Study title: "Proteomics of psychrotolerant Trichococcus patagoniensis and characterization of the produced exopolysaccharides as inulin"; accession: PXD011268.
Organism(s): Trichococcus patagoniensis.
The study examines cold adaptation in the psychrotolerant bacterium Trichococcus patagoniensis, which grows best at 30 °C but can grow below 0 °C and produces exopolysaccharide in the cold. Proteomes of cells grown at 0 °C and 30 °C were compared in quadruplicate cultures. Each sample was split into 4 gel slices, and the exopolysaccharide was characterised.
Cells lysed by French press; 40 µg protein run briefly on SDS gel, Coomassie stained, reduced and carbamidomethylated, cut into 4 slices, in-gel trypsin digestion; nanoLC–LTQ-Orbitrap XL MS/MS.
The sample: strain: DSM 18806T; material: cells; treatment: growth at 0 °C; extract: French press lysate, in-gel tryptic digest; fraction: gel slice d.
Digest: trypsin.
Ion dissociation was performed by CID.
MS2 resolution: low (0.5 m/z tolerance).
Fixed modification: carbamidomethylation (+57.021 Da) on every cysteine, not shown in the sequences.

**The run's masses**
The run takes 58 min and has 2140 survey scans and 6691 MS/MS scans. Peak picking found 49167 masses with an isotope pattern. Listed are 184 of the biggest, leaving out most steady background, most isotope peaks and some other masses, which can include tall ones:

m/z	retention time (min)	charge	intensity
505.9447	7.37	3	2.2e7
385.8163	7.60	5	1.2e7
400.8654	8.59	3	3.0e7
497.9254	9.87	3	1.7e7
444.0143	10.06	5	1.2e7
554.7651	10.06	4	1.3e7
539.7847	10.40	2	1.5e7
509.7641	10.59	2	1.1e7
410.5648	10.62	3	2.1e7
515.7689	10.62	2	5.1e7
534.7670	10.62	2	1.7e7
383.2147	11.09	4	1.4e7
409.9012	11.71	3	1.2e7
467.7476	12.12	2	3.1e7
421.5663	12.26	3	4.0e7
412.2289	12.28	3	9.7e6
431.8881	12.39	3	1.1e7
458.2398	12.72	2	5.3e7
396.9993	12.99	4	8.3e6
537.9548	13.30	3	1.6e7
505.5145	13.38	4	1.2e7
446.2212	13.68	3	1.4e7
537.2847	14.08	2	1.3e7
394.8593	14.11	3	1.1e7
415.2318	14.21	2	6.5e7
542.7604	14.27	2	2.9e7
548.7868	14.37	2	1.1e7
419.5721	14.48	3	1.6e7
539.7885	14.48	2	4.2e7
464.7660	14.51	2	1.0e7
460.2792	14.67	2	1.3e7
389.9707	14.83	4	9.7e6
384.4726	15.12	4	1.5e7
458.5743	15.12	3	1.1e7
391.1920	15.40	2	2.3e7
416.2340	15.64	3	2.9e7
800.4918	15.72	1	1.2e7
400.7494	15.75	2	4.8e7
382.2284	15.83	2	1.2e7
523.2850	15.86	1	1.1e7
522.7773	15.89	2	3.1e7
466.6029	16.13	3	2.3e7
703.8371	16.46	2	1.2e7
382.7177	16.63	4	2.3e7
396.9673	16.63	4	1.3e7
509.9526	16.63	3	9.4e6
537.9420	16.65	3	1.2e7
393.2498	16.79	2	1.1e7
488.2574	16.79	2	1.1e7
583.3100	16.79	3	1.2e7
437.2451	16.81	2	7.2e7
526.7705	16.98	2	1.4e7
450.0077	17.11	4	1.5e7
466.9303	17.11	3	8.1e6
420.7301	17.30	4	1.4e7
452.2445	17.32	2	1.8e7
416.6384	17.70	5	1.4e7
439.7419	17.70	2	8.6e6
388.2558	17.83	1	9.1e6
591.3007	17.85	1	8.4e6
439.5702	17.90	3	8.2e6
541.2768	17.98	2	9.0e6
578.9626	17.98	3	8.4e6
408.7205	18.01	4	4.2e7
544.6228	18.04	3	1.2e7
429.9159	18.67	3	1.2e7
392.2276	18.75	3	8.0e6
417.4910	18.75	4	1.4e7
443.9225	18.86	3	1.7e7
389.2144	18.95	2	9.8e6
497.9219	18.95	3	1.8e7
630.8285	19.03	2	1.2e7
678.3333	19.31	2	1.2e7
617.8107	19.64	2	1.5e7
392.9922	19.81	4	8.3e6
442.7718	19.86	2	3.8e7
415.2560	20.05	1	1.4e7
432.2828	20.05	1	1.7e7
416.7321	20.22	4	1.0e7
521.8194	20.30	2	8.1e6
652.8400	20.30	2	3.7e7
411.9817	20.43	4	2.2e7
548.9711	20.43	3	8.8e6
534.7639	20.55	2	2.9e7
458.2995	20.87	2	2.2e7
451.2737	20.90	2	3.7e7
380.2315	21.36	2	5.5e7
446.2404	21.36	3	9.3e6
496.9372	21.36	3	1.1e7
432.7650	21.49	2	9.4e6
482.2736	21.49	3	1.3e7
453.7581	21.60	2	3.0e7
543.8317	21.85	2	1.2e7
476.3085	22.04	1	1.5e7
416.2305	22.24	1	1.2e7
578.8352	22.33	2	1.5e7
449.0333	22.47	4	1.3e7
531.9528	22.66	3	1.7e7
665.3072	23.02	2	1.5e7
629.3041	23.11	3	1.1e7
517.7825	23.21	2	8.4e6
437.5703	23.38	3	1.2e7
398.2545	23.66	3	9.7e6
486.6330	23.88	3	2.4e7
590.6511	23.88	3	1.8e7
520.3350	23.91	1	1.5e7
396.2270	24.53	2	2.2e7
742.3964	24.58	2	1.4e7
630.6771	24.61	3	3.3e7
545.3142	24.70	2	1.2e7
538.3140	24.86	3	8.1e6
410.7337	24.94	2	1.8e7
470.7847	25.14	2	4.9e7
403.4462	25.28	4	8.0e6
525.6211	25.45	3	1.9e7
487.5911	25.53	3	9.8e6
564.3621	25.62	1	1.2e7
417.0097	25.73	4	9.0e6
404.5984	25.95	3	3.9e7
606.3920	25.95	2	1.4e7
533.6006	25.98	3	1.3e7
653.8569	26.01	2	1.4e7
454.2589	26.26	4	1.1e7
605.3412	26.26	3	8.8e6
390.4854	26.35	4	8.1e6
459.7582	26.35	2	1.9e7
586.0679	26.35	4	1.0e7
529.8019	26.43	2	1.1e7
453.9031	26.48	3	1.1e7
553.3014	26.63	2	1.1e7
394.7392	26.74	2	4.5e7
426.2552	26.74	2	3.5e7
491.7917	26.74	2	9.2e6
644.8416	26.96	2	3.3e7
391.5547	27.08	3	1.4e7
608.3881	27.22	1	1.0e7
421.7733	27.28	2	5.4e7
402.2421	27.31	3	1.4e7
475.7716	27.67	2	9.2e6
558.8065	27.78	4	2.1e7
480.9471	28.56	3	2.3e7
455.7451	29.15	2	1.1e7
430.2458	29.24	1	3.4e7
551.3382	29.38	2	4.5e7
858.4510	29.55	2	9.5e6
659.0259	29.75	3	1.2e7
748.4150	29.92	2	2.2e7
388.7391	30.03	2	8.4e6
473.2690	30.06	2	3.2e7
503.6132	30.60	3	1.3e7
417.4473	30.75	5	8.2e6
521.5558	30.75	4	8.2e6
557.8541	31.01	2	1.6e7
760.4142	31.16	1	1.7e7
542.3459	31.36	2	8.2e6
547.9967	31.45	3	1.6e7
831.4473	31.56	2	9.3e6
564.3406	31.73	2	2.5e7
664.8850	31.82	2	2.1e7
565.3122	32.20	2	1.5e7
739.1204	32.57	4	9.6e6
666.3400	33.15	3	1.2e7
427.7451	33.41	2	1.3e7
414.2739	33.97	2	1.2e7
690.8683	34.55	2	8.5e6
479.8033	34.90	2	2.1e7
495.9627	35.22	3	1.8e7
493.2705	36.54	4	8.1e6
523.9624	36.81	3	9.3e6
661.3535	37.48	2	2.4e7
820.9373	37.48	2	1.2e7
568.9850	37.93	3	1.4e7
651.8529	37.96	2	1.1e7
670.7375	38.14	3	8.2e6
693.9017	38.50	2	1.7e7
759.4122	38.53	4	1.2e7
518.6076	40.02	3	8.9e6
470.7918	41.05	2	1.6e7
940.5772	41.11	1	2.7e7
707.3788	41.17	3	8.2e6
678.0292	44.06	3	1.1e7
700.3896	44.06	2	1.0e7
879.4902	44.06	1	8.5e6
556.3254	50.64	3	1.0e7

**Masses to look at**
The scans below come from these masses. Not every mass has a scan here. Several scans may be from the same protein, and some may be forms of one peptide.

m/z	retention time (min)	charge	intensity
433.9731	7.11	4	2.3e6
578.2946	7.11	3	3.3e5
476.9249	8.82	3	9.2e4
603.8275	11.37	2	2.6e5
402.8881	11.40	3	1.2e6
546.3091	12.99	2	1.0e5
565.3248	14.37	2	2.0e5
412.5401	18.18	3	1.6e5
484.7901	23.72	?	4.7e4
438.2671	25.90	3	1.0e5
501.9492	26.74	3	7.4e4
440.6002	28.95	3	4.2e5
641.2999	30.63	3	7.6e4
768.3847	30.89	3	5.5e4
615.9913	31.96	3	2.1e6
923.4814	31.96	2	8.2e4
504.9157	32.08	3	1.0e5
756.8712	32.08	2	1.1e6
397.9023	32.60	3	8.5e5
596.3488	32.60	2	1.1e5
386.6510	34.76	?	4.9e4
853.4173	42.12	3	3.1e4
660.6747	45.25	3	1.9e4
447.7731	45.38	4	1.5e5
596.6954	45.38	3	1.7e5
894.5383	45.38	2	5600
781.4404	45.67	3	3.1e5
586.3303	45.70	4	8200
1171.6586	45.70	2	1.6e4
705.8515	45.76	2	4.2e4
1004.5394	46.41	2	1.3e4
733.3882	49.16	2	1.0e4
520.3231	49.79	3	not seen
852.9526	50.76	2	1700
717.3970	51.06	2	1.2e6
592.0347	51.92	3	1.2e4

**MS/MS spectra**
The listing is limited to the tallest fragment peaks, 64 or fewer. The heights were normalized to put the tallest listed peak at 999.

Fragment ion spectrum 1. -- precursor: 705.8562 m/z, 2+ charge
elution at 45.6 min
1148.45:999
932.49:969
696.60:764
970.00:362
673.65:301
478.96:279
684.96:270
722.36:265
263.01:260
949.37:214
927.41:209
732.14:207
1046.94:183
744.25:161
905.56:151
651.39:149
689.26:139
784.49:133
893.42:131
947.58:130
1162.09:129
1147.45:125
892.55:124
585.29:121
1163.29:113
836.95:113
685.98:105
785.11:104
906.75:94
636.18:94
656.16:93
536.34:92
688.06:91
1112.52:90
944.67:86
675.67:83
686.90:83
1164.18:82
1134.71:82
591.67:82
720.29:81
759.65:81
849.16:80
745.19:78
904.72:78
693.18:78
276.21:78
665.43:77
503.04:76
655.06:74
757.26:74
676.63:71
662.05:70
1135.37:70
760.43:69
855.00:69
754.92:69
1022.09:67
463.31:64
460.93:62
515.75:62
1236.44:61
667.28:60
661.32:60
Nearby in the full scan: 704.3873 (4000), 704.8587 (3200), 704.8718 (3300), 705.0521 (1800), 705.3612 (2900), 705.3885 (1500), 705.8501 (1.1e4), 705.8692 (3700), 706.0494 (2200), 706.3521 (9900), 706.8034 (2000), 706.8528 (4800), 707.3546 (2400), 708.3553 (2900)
Identified fragments:
276.21	y2
536.34	y4
651.39	y5
722.36	y6
932.49	y8
1148.45	y10
263.01	b2
689.26	b6
1135.37	b10
1236.44	b11
661.32	a6
696.60	prec-H2O++
Rank 1: VM(diox)TDPIADFLTR
Reliability: fairly confident, 90%
Alternative assignments: nothing close

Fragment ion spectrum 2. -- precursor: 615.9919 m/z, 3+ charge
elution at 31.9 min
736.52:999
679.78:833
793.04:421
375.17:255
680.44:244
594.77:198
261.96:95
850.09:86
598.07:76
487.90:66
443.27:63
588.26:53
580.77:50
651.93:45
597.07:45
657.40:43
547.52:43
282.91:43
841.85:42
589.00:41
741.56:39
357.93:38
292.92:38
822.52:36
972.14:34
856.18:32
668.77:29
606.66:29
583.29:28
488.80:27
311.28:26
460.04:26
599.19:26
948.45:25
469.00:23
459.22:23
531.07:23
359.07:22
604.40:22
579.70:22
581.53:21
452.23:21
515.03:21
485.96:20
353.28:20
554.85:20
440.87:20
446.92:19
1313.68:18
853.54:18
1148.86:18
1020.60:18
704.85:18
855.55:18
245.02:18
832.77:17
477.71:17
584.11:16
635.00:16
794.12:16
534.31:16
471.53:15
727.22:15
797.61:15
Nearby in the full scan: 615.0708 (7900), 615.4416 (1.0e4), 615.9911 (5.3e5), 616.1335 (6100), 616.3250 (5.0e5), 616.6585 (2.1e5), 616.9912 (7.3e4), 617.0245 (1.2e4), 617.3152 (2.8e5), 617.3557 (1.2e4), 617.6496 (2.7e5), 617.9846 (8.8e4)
Identified fragments:
604.40	y5
948.45	y8
580.77	y10++
679.78	y12++
736.52	y13++
793.04	y14++
850.09	y15++
261.96	b2
375.17	b3
Rank 1: M(ox)NLIPTVIEQSSRGER
Reliability: confident, 99%
Alternative assignments: nothing close

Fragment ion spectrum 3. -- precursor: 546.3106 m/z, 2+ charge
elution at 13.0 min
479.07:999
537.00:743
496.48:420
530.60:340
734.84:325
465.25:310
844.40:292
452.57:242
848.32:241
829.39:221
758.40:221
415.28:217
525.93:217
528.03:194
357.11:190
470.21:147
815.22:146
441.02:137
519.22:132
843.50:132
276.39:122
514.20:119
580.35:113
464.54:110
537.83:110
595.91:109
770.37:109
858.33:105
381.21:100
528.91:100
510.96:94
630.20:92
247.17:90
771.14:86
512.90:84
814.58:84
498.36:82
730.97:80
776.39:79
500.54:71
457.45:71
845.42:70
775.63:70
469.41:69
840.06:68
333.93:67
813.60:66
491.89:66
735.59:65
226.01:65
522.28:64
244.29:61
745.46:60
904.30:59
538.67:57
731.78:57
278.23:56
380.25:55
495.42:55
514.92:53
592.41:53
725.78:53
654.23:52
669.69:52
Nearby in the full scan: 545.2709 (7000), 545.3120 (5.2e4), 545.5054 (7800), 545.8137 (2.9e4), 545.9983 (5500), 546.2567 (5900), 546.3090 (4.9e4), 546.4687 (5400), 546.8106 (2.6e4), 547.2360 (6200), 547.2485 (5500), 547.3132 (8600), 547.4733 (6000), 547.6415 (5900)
Identified fragments:
357.11	y3
630.20	y6
758.40	y7
829.39	y8
415.28	y8++
496.48	y9++
333.93	b3
848.32	b8
226.01	y2-H2O
537.00	prec-H2O++
Rank 1: VYAKTGDIPK
Reliability: confident, 99%
Alternative assignments: nothing close

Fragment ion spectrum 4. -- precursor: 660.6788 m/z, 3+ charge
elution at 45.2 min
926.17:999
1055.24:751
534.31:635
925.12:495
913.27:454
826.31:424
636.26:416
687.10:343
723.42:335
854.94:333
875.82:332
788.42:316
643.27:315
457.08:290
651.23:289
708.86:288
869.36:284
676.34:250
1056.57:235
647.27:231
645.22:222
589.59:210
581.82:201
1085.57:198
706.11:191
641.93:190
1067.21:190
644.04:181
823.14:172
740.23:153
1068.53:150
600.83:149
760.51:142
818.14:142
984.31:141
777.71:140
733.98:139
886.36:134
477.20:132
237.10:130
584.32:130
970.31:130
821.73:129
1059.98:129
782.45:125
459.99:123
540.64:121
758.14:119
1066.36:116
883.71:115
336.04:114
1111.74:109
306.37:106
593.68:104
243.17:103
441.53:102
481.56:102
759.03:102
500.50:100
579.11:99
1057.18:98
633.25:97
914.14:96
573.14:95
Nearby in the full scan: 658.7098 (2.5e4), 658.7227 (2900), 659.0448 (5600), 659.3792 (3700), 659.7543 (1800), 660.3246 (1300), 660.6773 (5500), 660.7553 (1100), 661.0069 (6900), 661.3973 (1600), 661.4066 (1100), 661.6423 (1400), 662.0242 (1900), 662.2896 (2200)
Identified fragments:
676.34	y6
823.14	y7
970.31	y8
1067.21	y9
534.31	y9++
647.27	y11++
459.99	b4
687.10	b6
913.27	b8
457.08	b8++
579.11	b10++
826.31	b14++
854.94	b15++
914.14	b8 isotope
Rank 1: M(ox)KAINLPEPFFFEAGPR
Reliability: confident, 99%
Alternative assignments: nothing close

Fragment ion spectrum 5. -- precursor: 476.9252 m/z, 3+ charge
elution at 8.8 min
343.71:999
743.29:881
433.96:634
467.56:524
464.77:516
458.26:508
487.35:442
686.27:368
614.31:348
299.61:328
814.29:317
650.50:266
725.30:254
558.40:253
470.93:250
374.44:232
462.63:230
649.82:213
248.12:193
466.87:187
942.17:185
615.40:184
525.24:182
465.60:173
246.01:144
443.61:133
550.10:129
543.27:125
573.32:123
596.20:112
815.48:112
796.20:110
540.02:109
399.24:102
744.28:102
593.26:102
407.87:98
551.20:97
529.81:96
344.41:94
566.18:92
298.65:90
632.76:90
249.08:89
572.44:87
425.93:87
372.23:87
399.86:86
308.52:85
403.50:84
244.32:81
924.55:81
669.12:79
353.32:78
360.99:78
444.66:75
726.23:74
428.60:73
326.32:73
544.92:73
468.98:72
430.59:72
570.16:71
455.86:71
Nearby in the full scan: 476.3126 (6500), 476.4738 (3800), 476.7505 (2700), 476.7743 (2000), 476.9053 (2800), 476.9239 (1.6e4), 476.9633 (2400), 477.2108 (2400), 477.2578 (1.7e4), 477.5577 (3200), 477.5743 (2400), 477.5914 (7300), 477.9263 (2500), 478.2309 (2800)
Identified fragments:
246.01	y2
487.35	y4
244.32	y4++
686.27	y6
343.71	y6++
443.61	y8++
572.44	y10++
650.50	y11++
433.96	y11+++
543.27	b4
614.31	b5
743.29	b6
372.23	b6++
814.29	b7
407.87	b7++
525.24	b4-H2O
596.20	b5-H2O
744.28	b6 isotope
Rank 1: ERQEAEAQIKAR
Reliability: confident, 99%
Alternative assignments: nothing close

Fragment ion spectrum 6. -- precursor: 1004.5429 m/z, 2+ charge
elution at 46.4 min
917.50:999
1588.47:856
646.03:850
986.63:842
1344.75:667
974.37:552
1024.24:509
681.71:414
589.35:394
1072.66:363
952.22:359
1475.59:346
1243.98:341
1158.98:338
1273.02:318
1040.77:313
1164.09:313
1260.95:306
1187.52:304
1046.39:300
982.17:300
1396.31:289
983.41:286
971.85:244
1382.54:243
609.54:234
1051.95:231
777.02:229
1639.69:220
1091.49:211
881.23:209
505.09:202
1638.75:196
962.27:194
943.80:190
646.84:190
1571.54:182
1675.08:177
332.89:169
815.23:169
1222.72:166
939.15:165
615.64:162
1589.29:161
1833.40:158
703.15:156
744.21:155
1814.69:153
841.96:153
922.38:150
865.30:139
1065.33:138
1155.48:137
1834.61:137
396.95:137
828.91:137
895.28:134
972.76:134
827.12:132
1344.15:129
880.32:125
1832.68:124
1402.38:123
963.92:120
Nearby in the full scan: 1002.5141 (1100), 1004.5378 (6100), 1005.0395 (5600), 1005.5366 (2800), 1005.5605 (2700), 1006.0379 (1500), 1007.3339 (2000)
Identified fragments:
332.89	y3
917.50	y9
1046.39	y10
1344.75	y13
880.32	y17++
962.27	b9
1091.49	b10
1475.59	b14
1588.47	b15
1571.54	b15-NH3
646.03	y6 or b6-H2O
1589.29	b15 isotope
Rank 1: TFNETAANIEGLTLLSVSK
Reliability: fairly confident, 90%
Alternative assignments: nothing close

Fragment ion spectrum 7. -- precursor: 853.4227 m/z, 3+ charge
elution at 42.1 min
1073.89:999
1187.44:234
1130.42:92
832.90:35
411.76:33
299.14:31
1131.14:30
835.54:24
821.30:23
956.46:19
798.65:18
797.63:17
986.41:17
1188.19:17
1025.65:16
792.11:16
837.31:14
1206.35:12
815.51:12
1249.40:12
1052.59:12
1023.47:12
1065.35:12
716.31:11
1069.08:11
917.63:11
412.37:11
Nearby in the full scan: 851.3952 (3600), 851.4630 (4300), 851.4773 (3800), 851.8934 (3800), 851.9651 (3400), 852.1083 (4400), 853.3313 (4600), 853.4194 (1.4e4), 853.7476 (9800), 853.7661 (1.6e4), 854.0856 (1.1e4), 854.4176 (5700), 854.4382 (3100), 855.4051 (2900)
Identified fragments:
1073.89	y19++
1130.42	y20++
1187.44	y21++
299.14	b3
Rank 1: ALNLPSDESLIM(ox)FSKETGEGFEK
Reliability: tentative, 60%
Alternative assignments: nothing close

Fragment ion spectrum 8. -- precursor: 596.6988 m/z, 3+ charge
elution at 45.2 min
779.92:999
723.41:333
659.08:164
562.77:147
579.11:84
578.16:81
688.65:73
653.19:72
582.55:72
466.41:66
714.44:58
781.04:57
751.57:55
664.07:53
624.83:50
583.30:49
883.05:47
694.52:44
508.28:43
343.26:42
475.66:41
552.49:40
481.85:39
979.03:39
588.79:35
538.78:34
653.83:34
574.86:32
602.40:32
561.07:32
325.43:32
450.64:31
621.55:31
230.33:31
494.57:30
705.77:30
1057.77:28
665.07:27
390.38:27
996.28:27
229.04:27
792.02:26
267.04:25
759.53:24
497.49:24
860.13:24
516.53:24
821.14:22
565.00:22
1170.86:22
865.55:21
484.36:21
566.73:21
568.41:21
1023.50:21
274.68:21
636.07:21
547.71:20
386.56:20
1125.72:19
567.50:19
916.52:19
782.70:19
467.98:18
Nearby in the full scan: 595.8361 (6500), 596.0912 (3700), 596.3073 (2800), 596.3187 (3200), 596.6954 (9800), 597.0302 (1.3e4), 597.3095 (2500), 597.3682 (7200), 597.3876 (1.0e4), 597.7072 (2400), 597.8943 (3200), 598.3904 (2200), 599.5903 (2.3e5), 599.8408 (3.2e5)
Identified fragments:
664.07	y6
566.73	y10++
659.08	y12++
723.41	y13++
779.92	y14++
996.28	b9
562.77	b10++
665.07	y6 isotope
Rank 1: TKLEIANILKAEGFIK
Reliability: confident, 99%
Alternative assignments: nothing close

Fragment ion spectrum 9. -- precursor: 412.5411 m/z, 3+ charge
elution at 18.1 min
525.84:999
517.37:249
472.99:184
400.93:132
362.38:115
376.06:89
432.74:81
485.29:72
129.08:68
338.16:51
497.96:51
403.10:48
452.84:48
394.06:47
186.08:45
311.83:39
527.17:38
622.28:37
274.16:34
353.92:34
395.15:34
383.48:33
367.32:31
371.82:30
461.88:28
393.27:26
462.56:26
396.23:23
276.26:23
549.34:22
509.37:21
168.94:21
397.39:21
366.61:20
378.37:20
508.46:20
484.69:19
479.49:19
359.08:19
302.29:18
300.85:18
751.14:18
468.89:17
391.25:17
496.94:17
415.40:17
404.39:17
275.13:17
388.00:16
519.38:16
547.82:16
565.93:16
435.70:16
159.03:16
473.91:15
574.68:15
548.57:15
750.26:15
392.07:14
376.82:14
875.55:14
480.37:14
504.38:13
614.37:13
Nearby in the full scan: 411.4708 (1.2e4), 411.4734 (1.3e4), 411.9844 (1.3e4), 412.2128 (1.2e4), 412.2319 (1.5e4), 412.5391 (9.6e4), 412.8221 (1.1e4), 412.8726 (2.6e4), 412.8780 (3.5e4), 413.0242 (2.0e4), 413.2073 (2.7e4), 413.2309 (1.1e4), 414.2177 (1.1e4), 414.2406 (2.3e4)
Identified fragments:
338.16	y2
485.29	y3
622.28	y4
311.83	y4++
432.74	y6++
525.84	y7++
186.08	b2
517.37	y7-NH3++
376.06	b6++ or y5++
Rank 1: GKWNQHFYR
Reliability: confident, 99%
Alternative assignments: nothing close

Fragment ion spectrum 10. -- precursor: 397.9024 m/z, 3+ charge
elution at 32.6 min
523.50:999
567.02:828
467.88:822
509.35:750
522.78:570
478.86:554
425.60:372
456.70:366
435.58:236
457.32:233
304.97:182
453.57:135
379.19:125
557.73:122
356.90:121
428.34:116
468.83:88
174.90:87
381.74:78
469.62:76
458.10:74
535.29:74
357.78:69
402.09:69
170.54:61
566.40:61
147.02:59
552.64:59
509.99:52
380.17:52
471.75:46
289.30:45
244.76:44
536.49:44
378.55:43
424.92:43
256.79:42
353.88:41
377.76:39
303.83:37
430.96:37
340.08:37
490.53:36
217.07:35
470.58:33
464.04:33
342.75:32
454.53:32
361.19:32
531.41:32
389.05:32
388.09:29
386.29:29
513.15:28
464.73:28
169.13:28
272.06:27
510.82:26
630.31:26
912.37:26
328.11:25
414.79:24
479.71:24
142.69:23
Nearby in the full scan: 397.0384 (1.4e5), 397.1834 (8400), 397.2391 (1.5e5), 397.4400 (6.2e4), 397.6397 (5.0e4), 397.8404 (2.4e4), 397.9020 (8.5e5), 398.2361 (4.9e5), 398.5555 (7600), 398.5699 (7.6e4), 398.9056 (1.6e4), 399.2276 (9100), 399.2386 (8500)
Identified fragments:
402.09	y3
379.19	y6++
435.58	y7++
304.97	b3-NH3
147.02	a2
174.90	y1 or b2
509.35	y8++ or b9++
Rank 1: SSFINKLINR
Reliability: fairly confident, 90%
Alternative assignments: nothing close

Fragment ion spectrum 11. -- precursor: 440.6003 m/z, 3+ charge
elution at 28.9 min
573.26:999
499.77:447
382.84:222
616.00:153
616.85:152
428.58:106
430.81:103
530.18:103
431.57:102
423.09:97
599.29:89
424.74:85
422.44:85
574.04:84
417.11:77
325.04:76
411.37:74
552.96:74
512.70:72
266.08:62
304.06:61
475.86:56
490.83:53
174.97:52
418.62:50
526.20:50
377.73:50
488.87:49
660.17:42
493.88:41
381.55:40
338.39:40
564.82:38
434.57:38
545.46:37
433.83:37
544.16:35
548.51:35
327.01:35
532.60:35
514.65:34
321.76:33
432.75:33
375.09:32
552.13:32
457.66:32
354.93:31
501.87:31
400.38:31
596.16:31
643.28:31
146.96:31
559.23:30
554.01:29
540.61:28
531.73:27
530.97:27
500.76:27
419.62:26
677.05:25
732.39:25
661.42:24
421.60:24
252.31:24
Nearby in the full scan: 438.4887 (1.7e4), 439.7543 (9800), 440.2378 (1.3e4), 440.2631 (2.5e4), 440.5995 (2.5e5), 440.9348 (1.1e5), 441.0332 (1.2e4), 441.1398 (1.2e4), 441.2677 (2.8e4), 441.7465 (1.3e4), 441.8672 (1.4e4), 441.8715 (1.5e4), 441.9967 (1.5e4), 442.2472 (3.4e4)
Identified fragments:
530.18	y4
643.28	y5
499.77	y8++
573.26	y9++
382.84	y9+++
174.97	b2
Rank 1: SSFINKLINRK
Reliability: confident, 99%
Alternative assignments: nothing close

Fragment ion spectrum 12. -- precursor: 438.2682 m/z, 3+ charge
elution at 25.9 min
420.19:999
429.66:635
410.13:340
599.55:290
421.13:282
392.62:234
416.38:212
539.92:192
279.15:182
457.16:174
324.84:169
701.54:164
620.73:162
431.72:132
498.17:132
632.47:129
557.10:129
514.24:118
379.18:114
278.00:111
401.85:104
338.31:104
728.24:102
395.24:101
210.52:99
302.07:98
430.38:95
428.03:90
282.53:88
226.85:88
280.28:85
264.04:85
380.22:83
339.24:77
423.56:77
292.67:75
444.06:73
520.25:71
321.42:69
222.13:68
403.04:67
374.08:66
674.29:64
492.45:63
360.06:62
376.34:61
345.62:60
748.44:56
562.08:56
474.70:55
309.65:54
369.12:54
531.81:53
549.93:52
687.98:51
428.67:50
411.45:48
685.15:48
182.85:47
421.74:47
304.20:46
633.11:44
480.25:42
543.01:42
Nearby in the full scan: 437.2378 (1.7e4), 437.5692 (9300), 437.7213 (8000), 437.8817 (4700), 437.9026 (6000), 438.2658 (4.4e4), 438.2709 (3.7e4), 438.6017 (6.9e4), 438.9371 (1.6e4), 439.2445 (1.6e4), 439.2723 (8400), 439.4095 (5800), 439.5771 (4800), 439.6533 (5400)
Identified fragments: none
Rank 1: no confident match

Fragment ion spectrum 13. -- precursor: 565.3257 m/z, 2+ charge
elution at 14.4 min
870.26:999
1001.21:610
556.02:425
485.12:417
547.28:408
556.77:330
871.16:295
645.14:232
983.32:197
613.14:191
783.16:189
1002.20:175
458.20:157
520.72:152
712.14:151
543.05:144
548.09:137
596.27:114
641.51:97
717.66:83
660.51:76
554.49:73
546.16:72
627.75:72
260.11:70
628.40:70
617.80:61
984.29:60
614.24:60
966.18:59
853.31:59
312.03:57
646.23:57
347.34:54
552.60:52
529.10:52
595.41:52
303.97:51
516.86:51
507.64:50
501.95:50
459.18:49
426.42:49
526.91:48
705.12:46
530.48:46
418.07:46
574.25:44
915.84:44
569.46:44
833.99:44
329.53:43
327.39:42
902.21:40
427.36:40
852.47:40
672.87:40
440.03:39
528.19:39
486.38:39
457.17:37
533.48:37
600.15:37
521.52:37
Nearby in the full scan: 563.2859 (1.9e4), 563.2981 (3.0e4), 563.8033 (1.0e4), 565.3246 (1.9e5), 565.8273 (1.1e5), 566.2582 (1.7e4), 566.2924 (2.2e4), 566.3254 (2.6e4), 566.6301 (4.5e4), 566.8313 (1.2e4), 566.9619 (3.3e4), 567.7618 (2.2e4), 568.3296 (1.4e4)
Identified fragments:
485.12	y4
613.14	y5
712.14	y6
783.16	y7
870.26	y8
1001.21	y9
418.07	b4
645.14	b6
983.32	b9
556.02	prec-H2O++
614.24	y5 isotope
646.23	b6 isotope
871.16	y8 isotope
1002.20	y9 isotope
Rank 1: KMSAVQPQIK
Reliability: confident, 99%
Alternative assignments: nothing close

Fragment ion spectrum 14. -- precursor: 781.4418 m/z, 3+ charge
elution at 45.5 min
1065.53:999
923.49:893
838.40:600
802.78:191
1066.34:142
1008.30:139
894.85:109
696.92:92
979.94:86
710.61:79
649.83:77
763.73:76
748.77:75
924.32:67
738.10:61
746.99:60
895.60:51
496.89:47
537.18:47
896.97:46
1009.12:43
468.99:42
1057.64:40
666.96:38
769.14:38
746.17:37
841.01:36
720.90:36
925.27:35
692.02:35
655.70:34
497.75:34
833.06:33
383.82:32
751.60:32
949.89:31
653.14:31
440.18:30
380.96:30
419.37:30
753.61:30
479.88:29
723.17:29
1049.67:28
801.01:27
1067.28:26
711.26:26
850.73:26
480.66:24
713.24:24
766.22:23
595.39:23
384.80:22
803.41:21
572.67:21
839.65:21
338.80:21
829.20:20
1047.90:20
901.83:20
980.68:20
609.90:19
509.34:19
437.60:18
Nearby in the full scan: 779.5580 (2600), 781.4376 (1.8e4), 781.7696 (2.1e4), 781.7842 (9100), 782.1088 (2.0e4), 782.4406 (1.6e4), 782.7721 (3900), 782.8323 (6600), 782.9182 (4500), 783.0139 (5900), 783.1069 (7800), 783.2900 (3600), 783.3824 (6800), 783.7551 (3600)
Identified fragments:
696.92	y13++
802.78	y15++
838.40	y16++
894.85	y17++
923.49	y18++
979.94	y19++
1008.30	y20++
1065.53	y21++
383.82	b4
496.89	b5
738.10	b8
Rank 1: VLNGLGIAIVSTSEGVITDKEAR
Reliability: fairly confident, 90%
Alternative assignments: nothing close

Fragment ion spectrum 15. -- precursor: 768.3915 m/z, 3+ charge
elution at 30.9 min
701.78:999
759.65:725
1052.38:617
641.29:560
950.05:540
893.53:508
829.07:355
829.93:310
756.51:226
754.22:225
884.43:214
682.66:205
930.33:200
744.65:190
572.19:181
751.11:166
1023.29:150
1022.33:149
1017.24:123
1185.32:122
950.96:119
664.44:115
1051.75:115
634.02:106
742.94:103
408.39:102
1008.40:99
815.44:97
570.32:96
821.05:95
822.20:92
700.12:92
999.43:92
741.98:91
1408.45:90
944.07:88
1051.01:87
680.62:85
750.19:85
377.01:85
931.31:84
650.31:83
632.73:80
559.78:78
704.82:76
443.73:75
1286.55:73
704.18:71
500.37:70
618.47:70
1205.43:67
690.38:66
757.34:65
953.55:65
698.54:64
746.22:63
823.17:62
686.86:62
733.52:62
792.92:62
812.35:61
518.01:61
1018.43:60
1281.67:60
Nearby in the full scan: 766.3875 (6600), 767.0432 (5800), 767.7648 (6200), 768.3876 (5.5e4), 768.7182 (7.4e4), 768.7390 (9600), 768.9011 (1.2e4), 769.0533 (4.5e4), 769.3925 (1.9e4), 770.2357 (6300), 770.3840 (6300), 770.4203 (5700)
Identified fragments:
572.19	y5
815.44	y7
408.39	y7++
930.33	y8
559.78	y10++
1281.67	y11
641.29	y11++
829.07	y14++
893.53	y15++
950.05	y16++
1023.29	y17++
682.66	y17+++
1052.38	y18++
701.78	y18+++
518.01	b5
1022.33	b9
1185.32	b10
1286.55	b11
1008.40	b18++
884.43	y15-H2O++
377.01	a4
744.65	b13++ or y19+++
999.43	y9-H2O or b18-H2O++
931.31	y8 isotope
Rank 1: AEGFIKNFDYTSDDKQGVIR
Reliability: confident, 99%
Alternative assignments: nothing close

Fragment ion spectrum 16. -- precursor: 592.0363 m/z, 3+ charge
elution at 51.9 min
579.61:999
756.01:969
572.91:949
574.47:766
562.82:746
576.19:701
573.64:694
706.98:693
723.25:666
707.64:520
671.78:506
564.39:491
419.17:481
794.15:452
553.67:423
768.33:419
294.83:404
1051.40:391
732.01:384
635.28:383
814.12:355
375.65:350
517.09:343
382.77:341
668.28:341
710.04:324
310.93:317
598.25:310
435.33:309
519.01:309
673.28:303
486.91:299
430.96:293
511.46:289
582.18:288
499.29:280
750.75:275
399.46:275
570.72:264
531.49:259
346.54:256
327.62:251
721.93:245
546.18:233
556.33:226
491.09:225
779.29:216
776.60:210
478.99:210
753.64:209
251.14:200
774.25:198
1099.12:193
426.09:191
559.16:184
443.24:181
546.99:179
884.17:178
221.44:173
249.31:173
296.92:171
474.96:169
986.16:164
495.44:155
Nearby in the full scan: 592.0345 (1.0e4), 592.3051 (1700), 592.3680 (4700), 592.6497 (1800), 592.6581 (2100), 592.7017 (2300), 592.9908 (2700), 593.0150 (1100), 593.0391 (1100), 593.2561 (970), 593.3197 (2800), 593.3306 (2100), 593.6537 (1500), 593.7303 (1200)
Identified fragments:
519.01	y5
576.19	y6
723.25	y7
598.25	b6
768.33	b8
1051.40	b11
671.78	b14++
779.29	b16++
559.16	y6-NH3
Rank 1: SKLVGILGLGIFGSTIAK
Reliability: confident, 99%
Alternative assignments: nothing close

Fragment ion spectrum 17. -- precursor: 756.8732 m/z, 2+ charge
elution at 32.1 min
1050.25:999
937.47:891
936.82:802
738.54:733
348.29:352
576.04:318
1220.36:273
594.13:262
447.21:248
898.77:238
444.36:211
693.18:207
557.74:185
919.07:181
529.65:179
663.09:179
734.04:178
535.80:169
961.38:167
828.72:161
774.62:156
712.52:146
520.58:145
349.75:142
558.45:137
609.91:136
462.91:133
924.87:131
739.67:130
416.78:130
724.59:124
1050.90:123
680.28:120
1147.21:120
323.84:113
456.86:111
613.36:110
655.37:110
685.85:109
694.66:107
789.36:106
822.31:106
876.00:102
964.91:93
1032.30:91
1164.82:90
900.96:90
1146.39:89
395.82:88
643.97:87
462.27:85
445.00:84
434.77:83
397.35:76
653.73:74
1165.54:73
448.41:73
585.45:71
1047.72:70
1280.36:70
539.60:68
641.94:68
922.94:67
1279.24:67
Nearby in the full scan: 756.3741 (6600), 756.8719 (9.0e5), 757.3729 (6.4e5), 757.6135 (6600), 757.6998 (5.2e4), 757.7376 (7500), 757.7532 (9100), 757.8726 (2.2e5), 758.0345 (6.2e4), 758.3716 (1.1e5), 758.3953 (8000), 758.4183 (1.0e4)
Identified fragments:
348.29	y3
447.21	y4
594.13	y5
693.18	y6
822.31	y7
937.47	y8
1050.25	y9
1220.36	y11
349.75	b3
462.91	b4
576.04	b5
1165.54	b10
1279.24	b11
1032.30	y9-H2O
1146.39	y10-NH3
445.00	b4-H2O
1147.21	b10-H2O
448.41	y4 isotope
Rank 1: EYGLIDEVM(ox)VNSK
Reliability: confident, 99%
Alternative assignments: nothing close

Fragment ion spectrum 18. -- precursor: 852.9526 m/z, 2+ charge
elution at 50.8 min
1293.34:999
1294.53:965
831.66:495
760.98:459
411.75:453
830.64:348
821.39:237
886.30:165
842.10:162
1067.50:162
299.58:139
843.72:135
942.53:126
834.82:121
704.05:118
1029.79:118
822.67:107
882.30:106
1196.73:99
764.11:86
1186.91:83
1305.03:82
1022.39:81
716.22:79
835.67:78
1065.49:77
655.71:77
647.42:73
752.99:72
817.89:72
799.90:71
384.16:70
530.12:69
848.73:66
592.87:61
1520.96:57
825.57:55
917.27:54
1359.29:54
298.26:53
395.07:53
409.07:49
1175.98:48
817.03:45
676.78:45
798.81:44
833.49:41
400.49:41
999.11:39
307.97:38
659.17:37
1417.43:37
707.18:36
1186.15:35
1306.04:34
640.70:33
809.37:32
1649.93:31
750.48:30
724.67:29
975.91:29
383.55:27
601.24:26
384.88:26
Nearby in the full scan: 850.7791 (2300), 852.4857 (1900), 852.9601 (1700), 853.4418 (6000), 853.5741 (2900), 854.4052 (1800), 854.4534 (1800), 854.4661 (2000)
Identified fragments:
400.49	y4
1067.50	y9
1196.73	y10
1293.34	y11
647.42	y11++
704.05	y12++
1520.96	y13
760.98	y13++
882.30	b8
1029.79	b9
843.72	prec-H2O++
1294.53	y11 isotope
Rank 1: AINLPEPFFFEAGPR
Reliability: confident, 99%
Alternative assignments: nothing close

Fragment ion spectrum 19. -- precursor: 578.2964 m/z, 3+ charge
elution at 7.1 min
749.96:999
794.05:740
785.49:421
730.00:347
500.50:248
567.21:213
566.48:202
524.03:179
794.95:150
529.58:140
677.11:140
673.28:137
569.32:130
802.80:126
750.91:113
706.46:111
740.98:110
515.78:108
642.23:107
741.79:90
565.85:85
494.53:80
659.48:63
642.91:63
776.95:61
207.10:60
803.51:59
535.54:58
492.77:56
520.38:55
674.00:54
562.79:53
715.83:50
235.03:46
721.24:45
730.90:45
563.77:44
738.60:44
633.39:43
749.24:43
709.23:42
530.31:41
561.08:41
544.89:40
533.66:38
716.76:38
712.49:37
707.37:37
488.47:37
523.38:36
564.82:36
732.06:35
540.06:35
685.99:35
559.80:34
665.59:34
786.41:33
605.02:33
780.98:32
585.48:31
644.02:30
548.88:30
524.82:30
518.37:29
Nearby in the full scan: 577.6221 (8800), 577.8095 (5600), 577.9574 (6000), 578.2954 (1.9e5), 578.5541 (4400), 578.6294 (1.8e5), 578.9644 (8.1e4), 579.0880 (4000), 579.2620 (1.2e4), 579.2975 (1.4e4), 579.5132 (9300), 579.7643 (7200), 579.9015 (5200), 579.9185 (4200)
Identified fragments:
642.23	y10++
706.46	y11++
749.96	y12++
500.50	y12+++
785.49	y13++
235.03	b2
673.28	b11++
730.00	b12++
794.05	b13++
740.98	y12-H2O++
207.10	a2
Rank 1: YASKDRETQEHLQK
Reliability: confident, 99%
Alternative assignments: nothing close

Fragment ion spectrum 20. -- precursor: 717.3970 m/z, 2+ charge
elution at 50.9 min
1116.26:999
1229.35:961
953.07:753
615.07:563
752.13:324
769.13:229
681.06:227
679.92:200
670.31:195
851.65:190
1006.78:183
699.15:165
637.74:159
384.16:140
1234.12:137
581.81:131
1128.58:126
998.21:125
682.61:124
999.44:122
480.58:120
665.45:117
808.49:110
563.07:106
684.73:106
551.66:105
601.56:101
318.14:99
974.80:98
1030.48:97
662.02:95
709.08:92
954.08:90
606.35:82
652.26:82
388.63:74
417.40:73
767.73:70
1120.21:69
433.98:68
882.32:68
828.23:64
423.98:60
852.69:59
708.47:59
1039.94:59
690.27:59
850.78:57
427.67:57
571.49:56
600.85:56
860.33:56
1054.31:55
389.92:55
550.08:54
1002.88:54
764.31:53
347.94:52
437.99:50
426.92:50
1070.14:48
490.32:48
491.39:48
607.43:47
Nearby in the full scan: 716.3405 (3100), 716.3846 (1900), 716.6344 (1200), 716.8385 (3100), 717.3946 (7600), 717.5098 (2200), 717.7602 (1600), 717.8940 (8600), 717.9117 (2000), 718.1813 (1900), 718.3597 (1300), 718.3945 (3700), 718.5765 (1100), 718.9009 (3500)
Identified fragments:
318.14	y2
764.31	y6
1120.21	y10
426.92	b4
670.31	b7
769.13	b8
882.32	b9
953.07	b10
1116.26	b11
1229.35	b12
615.07	b12++
752.13	b8-NH3
954.08	b10 isotope
Rank 1: AKNIGGEVLAYIW
Reliability: confident, 99%
Alternative assignments: nothing close

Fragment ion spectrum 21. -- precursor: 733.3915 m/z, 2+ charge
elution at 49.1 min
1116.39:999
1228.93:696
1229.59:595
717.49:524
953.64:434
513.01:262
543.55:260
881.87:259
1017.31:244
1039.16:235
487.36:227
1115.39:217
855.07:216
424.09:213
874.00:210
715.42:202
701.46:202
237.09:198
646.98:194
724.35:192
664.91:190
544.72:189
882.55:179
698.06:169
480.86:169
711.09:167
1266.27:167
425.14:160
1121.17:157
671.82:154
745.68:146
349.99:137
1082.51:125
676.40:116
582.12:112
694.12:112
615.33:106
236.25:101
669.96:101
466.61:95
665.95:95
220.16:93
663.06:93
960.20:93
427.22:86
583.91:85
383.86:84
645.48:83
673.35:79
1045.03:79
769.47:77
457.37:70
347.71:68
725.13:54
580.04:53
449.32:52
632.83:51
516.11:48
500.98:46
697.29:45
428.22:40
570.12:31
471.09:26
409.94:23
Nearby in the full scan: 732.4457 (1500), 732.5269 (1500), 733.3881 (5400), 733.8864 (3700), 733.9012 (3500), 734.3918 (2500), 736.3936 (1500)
Against scan 20, the neutral mass is about 31.99 Da heavier. Recurring here: that scan's b4, b8, b9, b11 and b12. Moved by the same mass: that scan's y2 to 349.99.
Identified fragments:
237.09	y1
349.99	y2
513.01	y3
697.29	y5
698.06	y12++
427.22	b4
769.47	b8
882.55	b9
953.64	b10
1116.39	b11
1229.59	b12
409.94	b4-NH3
724.35	prec-H2O++
Rank 1: AKNIGGEVLAYIW(diox)
Reliability: fairly confident, 90%
Alternative assignments: nothing close

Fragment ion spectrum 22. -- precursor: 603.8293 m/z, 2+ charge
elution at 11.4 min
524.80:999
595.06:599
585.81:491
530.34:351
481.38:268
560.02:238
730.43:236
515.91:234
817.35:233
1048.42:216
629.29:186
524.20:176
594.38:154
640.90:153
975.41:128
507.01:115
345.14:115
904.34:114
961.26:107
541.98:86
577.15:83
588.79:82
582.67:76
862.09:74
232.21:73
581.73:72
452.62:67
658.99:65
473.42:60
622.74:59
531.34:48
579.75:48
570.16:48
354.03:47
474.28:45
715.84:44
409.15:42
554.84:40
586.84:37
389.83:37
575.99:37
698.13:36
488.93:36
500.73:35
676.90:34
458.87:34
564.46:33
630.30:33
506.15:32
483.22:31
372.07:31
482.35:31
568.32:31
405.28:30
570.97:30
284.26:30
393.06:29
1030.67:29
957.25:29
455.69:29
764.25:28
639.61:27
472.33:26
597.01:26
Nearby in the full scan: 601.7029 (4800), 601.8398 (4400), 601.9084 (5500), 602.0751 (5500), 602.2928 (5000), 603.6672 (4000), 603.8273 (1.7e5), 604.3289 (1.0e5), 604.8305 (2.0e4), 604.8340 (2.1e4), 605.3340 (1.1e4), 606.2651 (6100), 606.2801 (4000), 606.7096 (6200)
Identified fragments:
232.21	y2
345.14	y3
530.34	y5
629.29	y6
730.43	y7
817.35	y8
904.34	y9
961.26	y10
481.38	y10++
1048.42	y11
524.80	y11++
975.41	b11
515.91	y11-H2O++
372.07	b5-H2O
560.02	b7-H2O or y12++
595.06	prec-H2O++
531.34	y5 isotope
630.30	y6 isotope
Rank 1: SASGSSTVGKLGR
Reliability: confident, 99%
Alternative assignments: nothing close

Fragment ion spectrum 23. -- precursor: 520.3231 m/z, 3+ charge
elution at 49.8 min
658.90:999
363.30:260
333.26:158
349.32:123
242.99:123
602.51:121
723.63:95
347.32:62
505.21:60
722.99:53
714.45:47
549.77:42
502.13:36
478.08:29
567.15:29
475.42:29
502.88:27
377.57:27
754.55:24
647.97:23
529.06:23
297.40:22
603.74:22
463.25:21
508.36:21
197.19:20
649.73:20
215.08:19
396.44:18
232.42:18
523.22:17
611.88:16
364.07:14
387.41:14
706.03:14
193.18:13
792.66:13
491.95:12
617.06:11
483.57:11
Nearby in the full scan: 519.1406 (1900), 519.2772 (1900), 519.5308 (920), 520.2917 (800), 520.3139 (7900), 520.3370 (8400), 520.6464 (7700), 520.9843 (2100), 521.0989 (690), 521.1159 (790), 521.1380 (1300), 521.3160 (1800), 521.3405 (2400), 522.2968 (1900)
Relative to scan 8, the neutral mass is about 229.13 Da lighter. Recurring here: scan 8's y10++, y12++ and y13++.
Identified fragments:
297.40	y5++
567.15	y10++
602.51	y11++
658.90	y12++
723.63	y13++
242.99	b2
714.45	y13-H2O++
Rank 1: LEIANILKAEGFIK
Reliability: fairly confident, 85%
Alternative assignments: nothing close

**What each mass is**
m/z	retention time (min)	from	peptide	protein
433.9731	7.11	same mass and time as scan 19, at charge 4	YASKDRETQEHLQK	yidC
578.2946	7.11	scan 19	YASKDRETQEHLQK	yidC
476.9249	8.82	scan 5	ERQEAEAQIKAR	yidC
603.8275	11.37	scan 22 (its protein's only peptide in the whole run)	SASGSSTVGKLGR	Uncharacterized protein YoxC (A0A2T5IKK5) (rests on one peptide)
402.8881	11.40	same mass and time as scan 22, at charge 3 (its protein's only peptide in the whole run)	SASGSSTVGKLGR	Uncharacterized protein YoxC (A0A2T5IKK5) (rests on one peptide)
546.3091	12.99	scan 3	VYAKTGDIPK	rpsH
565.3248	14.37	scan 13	KMSAVQPQIK	yidC
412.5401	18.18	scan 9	GKWNQHFYR	engB
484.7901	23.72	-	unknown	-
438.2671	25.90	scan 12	unknown	-
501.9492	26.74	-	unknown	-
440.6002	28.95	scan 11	SSFINKLINRK	engB
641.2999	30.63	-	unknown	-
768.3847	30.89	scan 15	AEGFIKNFDYTSDDKQGVIR	rpsH
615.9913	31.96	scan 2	M(ox)NLIPTVIEQSSRGER	clpP
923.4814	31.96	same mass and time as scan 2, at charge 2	M(ox)NLIPTVIEQSSRGER	clpP
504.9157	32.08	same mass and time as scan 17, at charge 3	EYGLIDEVM(ox)VNSK	clpP
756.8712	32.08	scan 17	EYGLIDEVM(ox)VNSK	clpP
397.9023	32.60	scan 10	SSFINKLINR	engB
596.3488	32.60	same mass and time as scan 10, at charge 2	SSFINKLINR	engB
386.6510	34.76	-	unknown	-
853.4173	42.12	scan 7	ALNLPSDESLIM(ox)FSKETGEGFEK (uncertain)	engB, if the peptide is right
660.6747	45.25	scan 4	M(ox)KAINLPEPFFFEAGPR	Carboxylesterase (A0A2T5IN70)
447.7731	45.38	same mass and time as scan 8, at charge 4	TKLEIANILKAEGFIK	rpsH
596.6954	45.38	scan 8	TKLEIANILKAEGFIK	rpsH
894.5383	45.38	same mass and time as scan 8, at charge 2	TKLEIANILKAEGFIK	rpsH
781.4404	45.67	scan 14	VLNGLGIAIVSTSEGVITDKEAR	rpsH
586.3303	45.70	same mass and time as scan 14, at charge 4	VLNGLGIAIVSTSEGVITDKEAR	rpsH
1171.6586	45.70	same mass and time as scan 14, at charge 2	VLNGLGIAIVSTSEGVITDKEAR	rpsH
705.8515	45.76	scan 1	VM(diox)TDPIADFLTR	rpsH
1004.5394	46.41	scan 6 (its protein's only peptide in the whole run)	TFNETAANIEGLTLLSVSK	Thiol peroxidase (Atypical 2-Cys peroxiredoxin) (A0A2T5IR83) (rests on one peptide)
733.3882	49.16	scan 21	AKNIGGEVLAYIW(diox)	rpsH
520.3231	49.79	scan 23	LEIANILKAEGFIK	rpsH
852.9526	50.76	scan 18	AINLPEPFFFEAGPR	Carboxylesterase (A0A2T5IN70)
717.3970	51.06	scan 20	AKNIGGEVLAYIW	rpsH
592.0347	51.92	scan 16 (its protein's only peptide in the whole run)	SKLVGILGLGIFGSTIAK	Trk system potassium uptake protein TrkA (A0A2T5IEH2) (rests on one peptide)

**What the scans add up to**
- Scans 1, 3, 8, 14, 15, 20, 21 and 23: 7 peptides of Small ribosomal subunit protein uS8 (rpsH, A0A2T5IPA9). These scans cover residues 2-13, 32-61 and 87-132 of its 132 residues.
- Scans 2 and 17: 2 peptides of ATP-dependent Clp protease proteolytic subunit (clpP, A0A2T5IN87). These scans cover residues 1-16 and 182-194 of its 197 residues.
- Scans 4 and 18: 2 peptides of Carboxylesterase (C8U37_105170, A0A2T5IN70). These scans cover residues 1-17 of its 252 residues.
- Scans 5, 13 and 19: 3 peptides of Membrane protein insertase YidC (yidC, A0A2T5IIH7). These scans cover residues 87-96, 102-115 and 249-260 of its 276 residues.
- Scans 9, 10 and 11: 3 peptides of Probable GTP-binding protein EngB (engB, A0A2T5ILL3). These scans cover residues 37-47 and 150-158 of its 202 residues. Scan 7 may belong here too.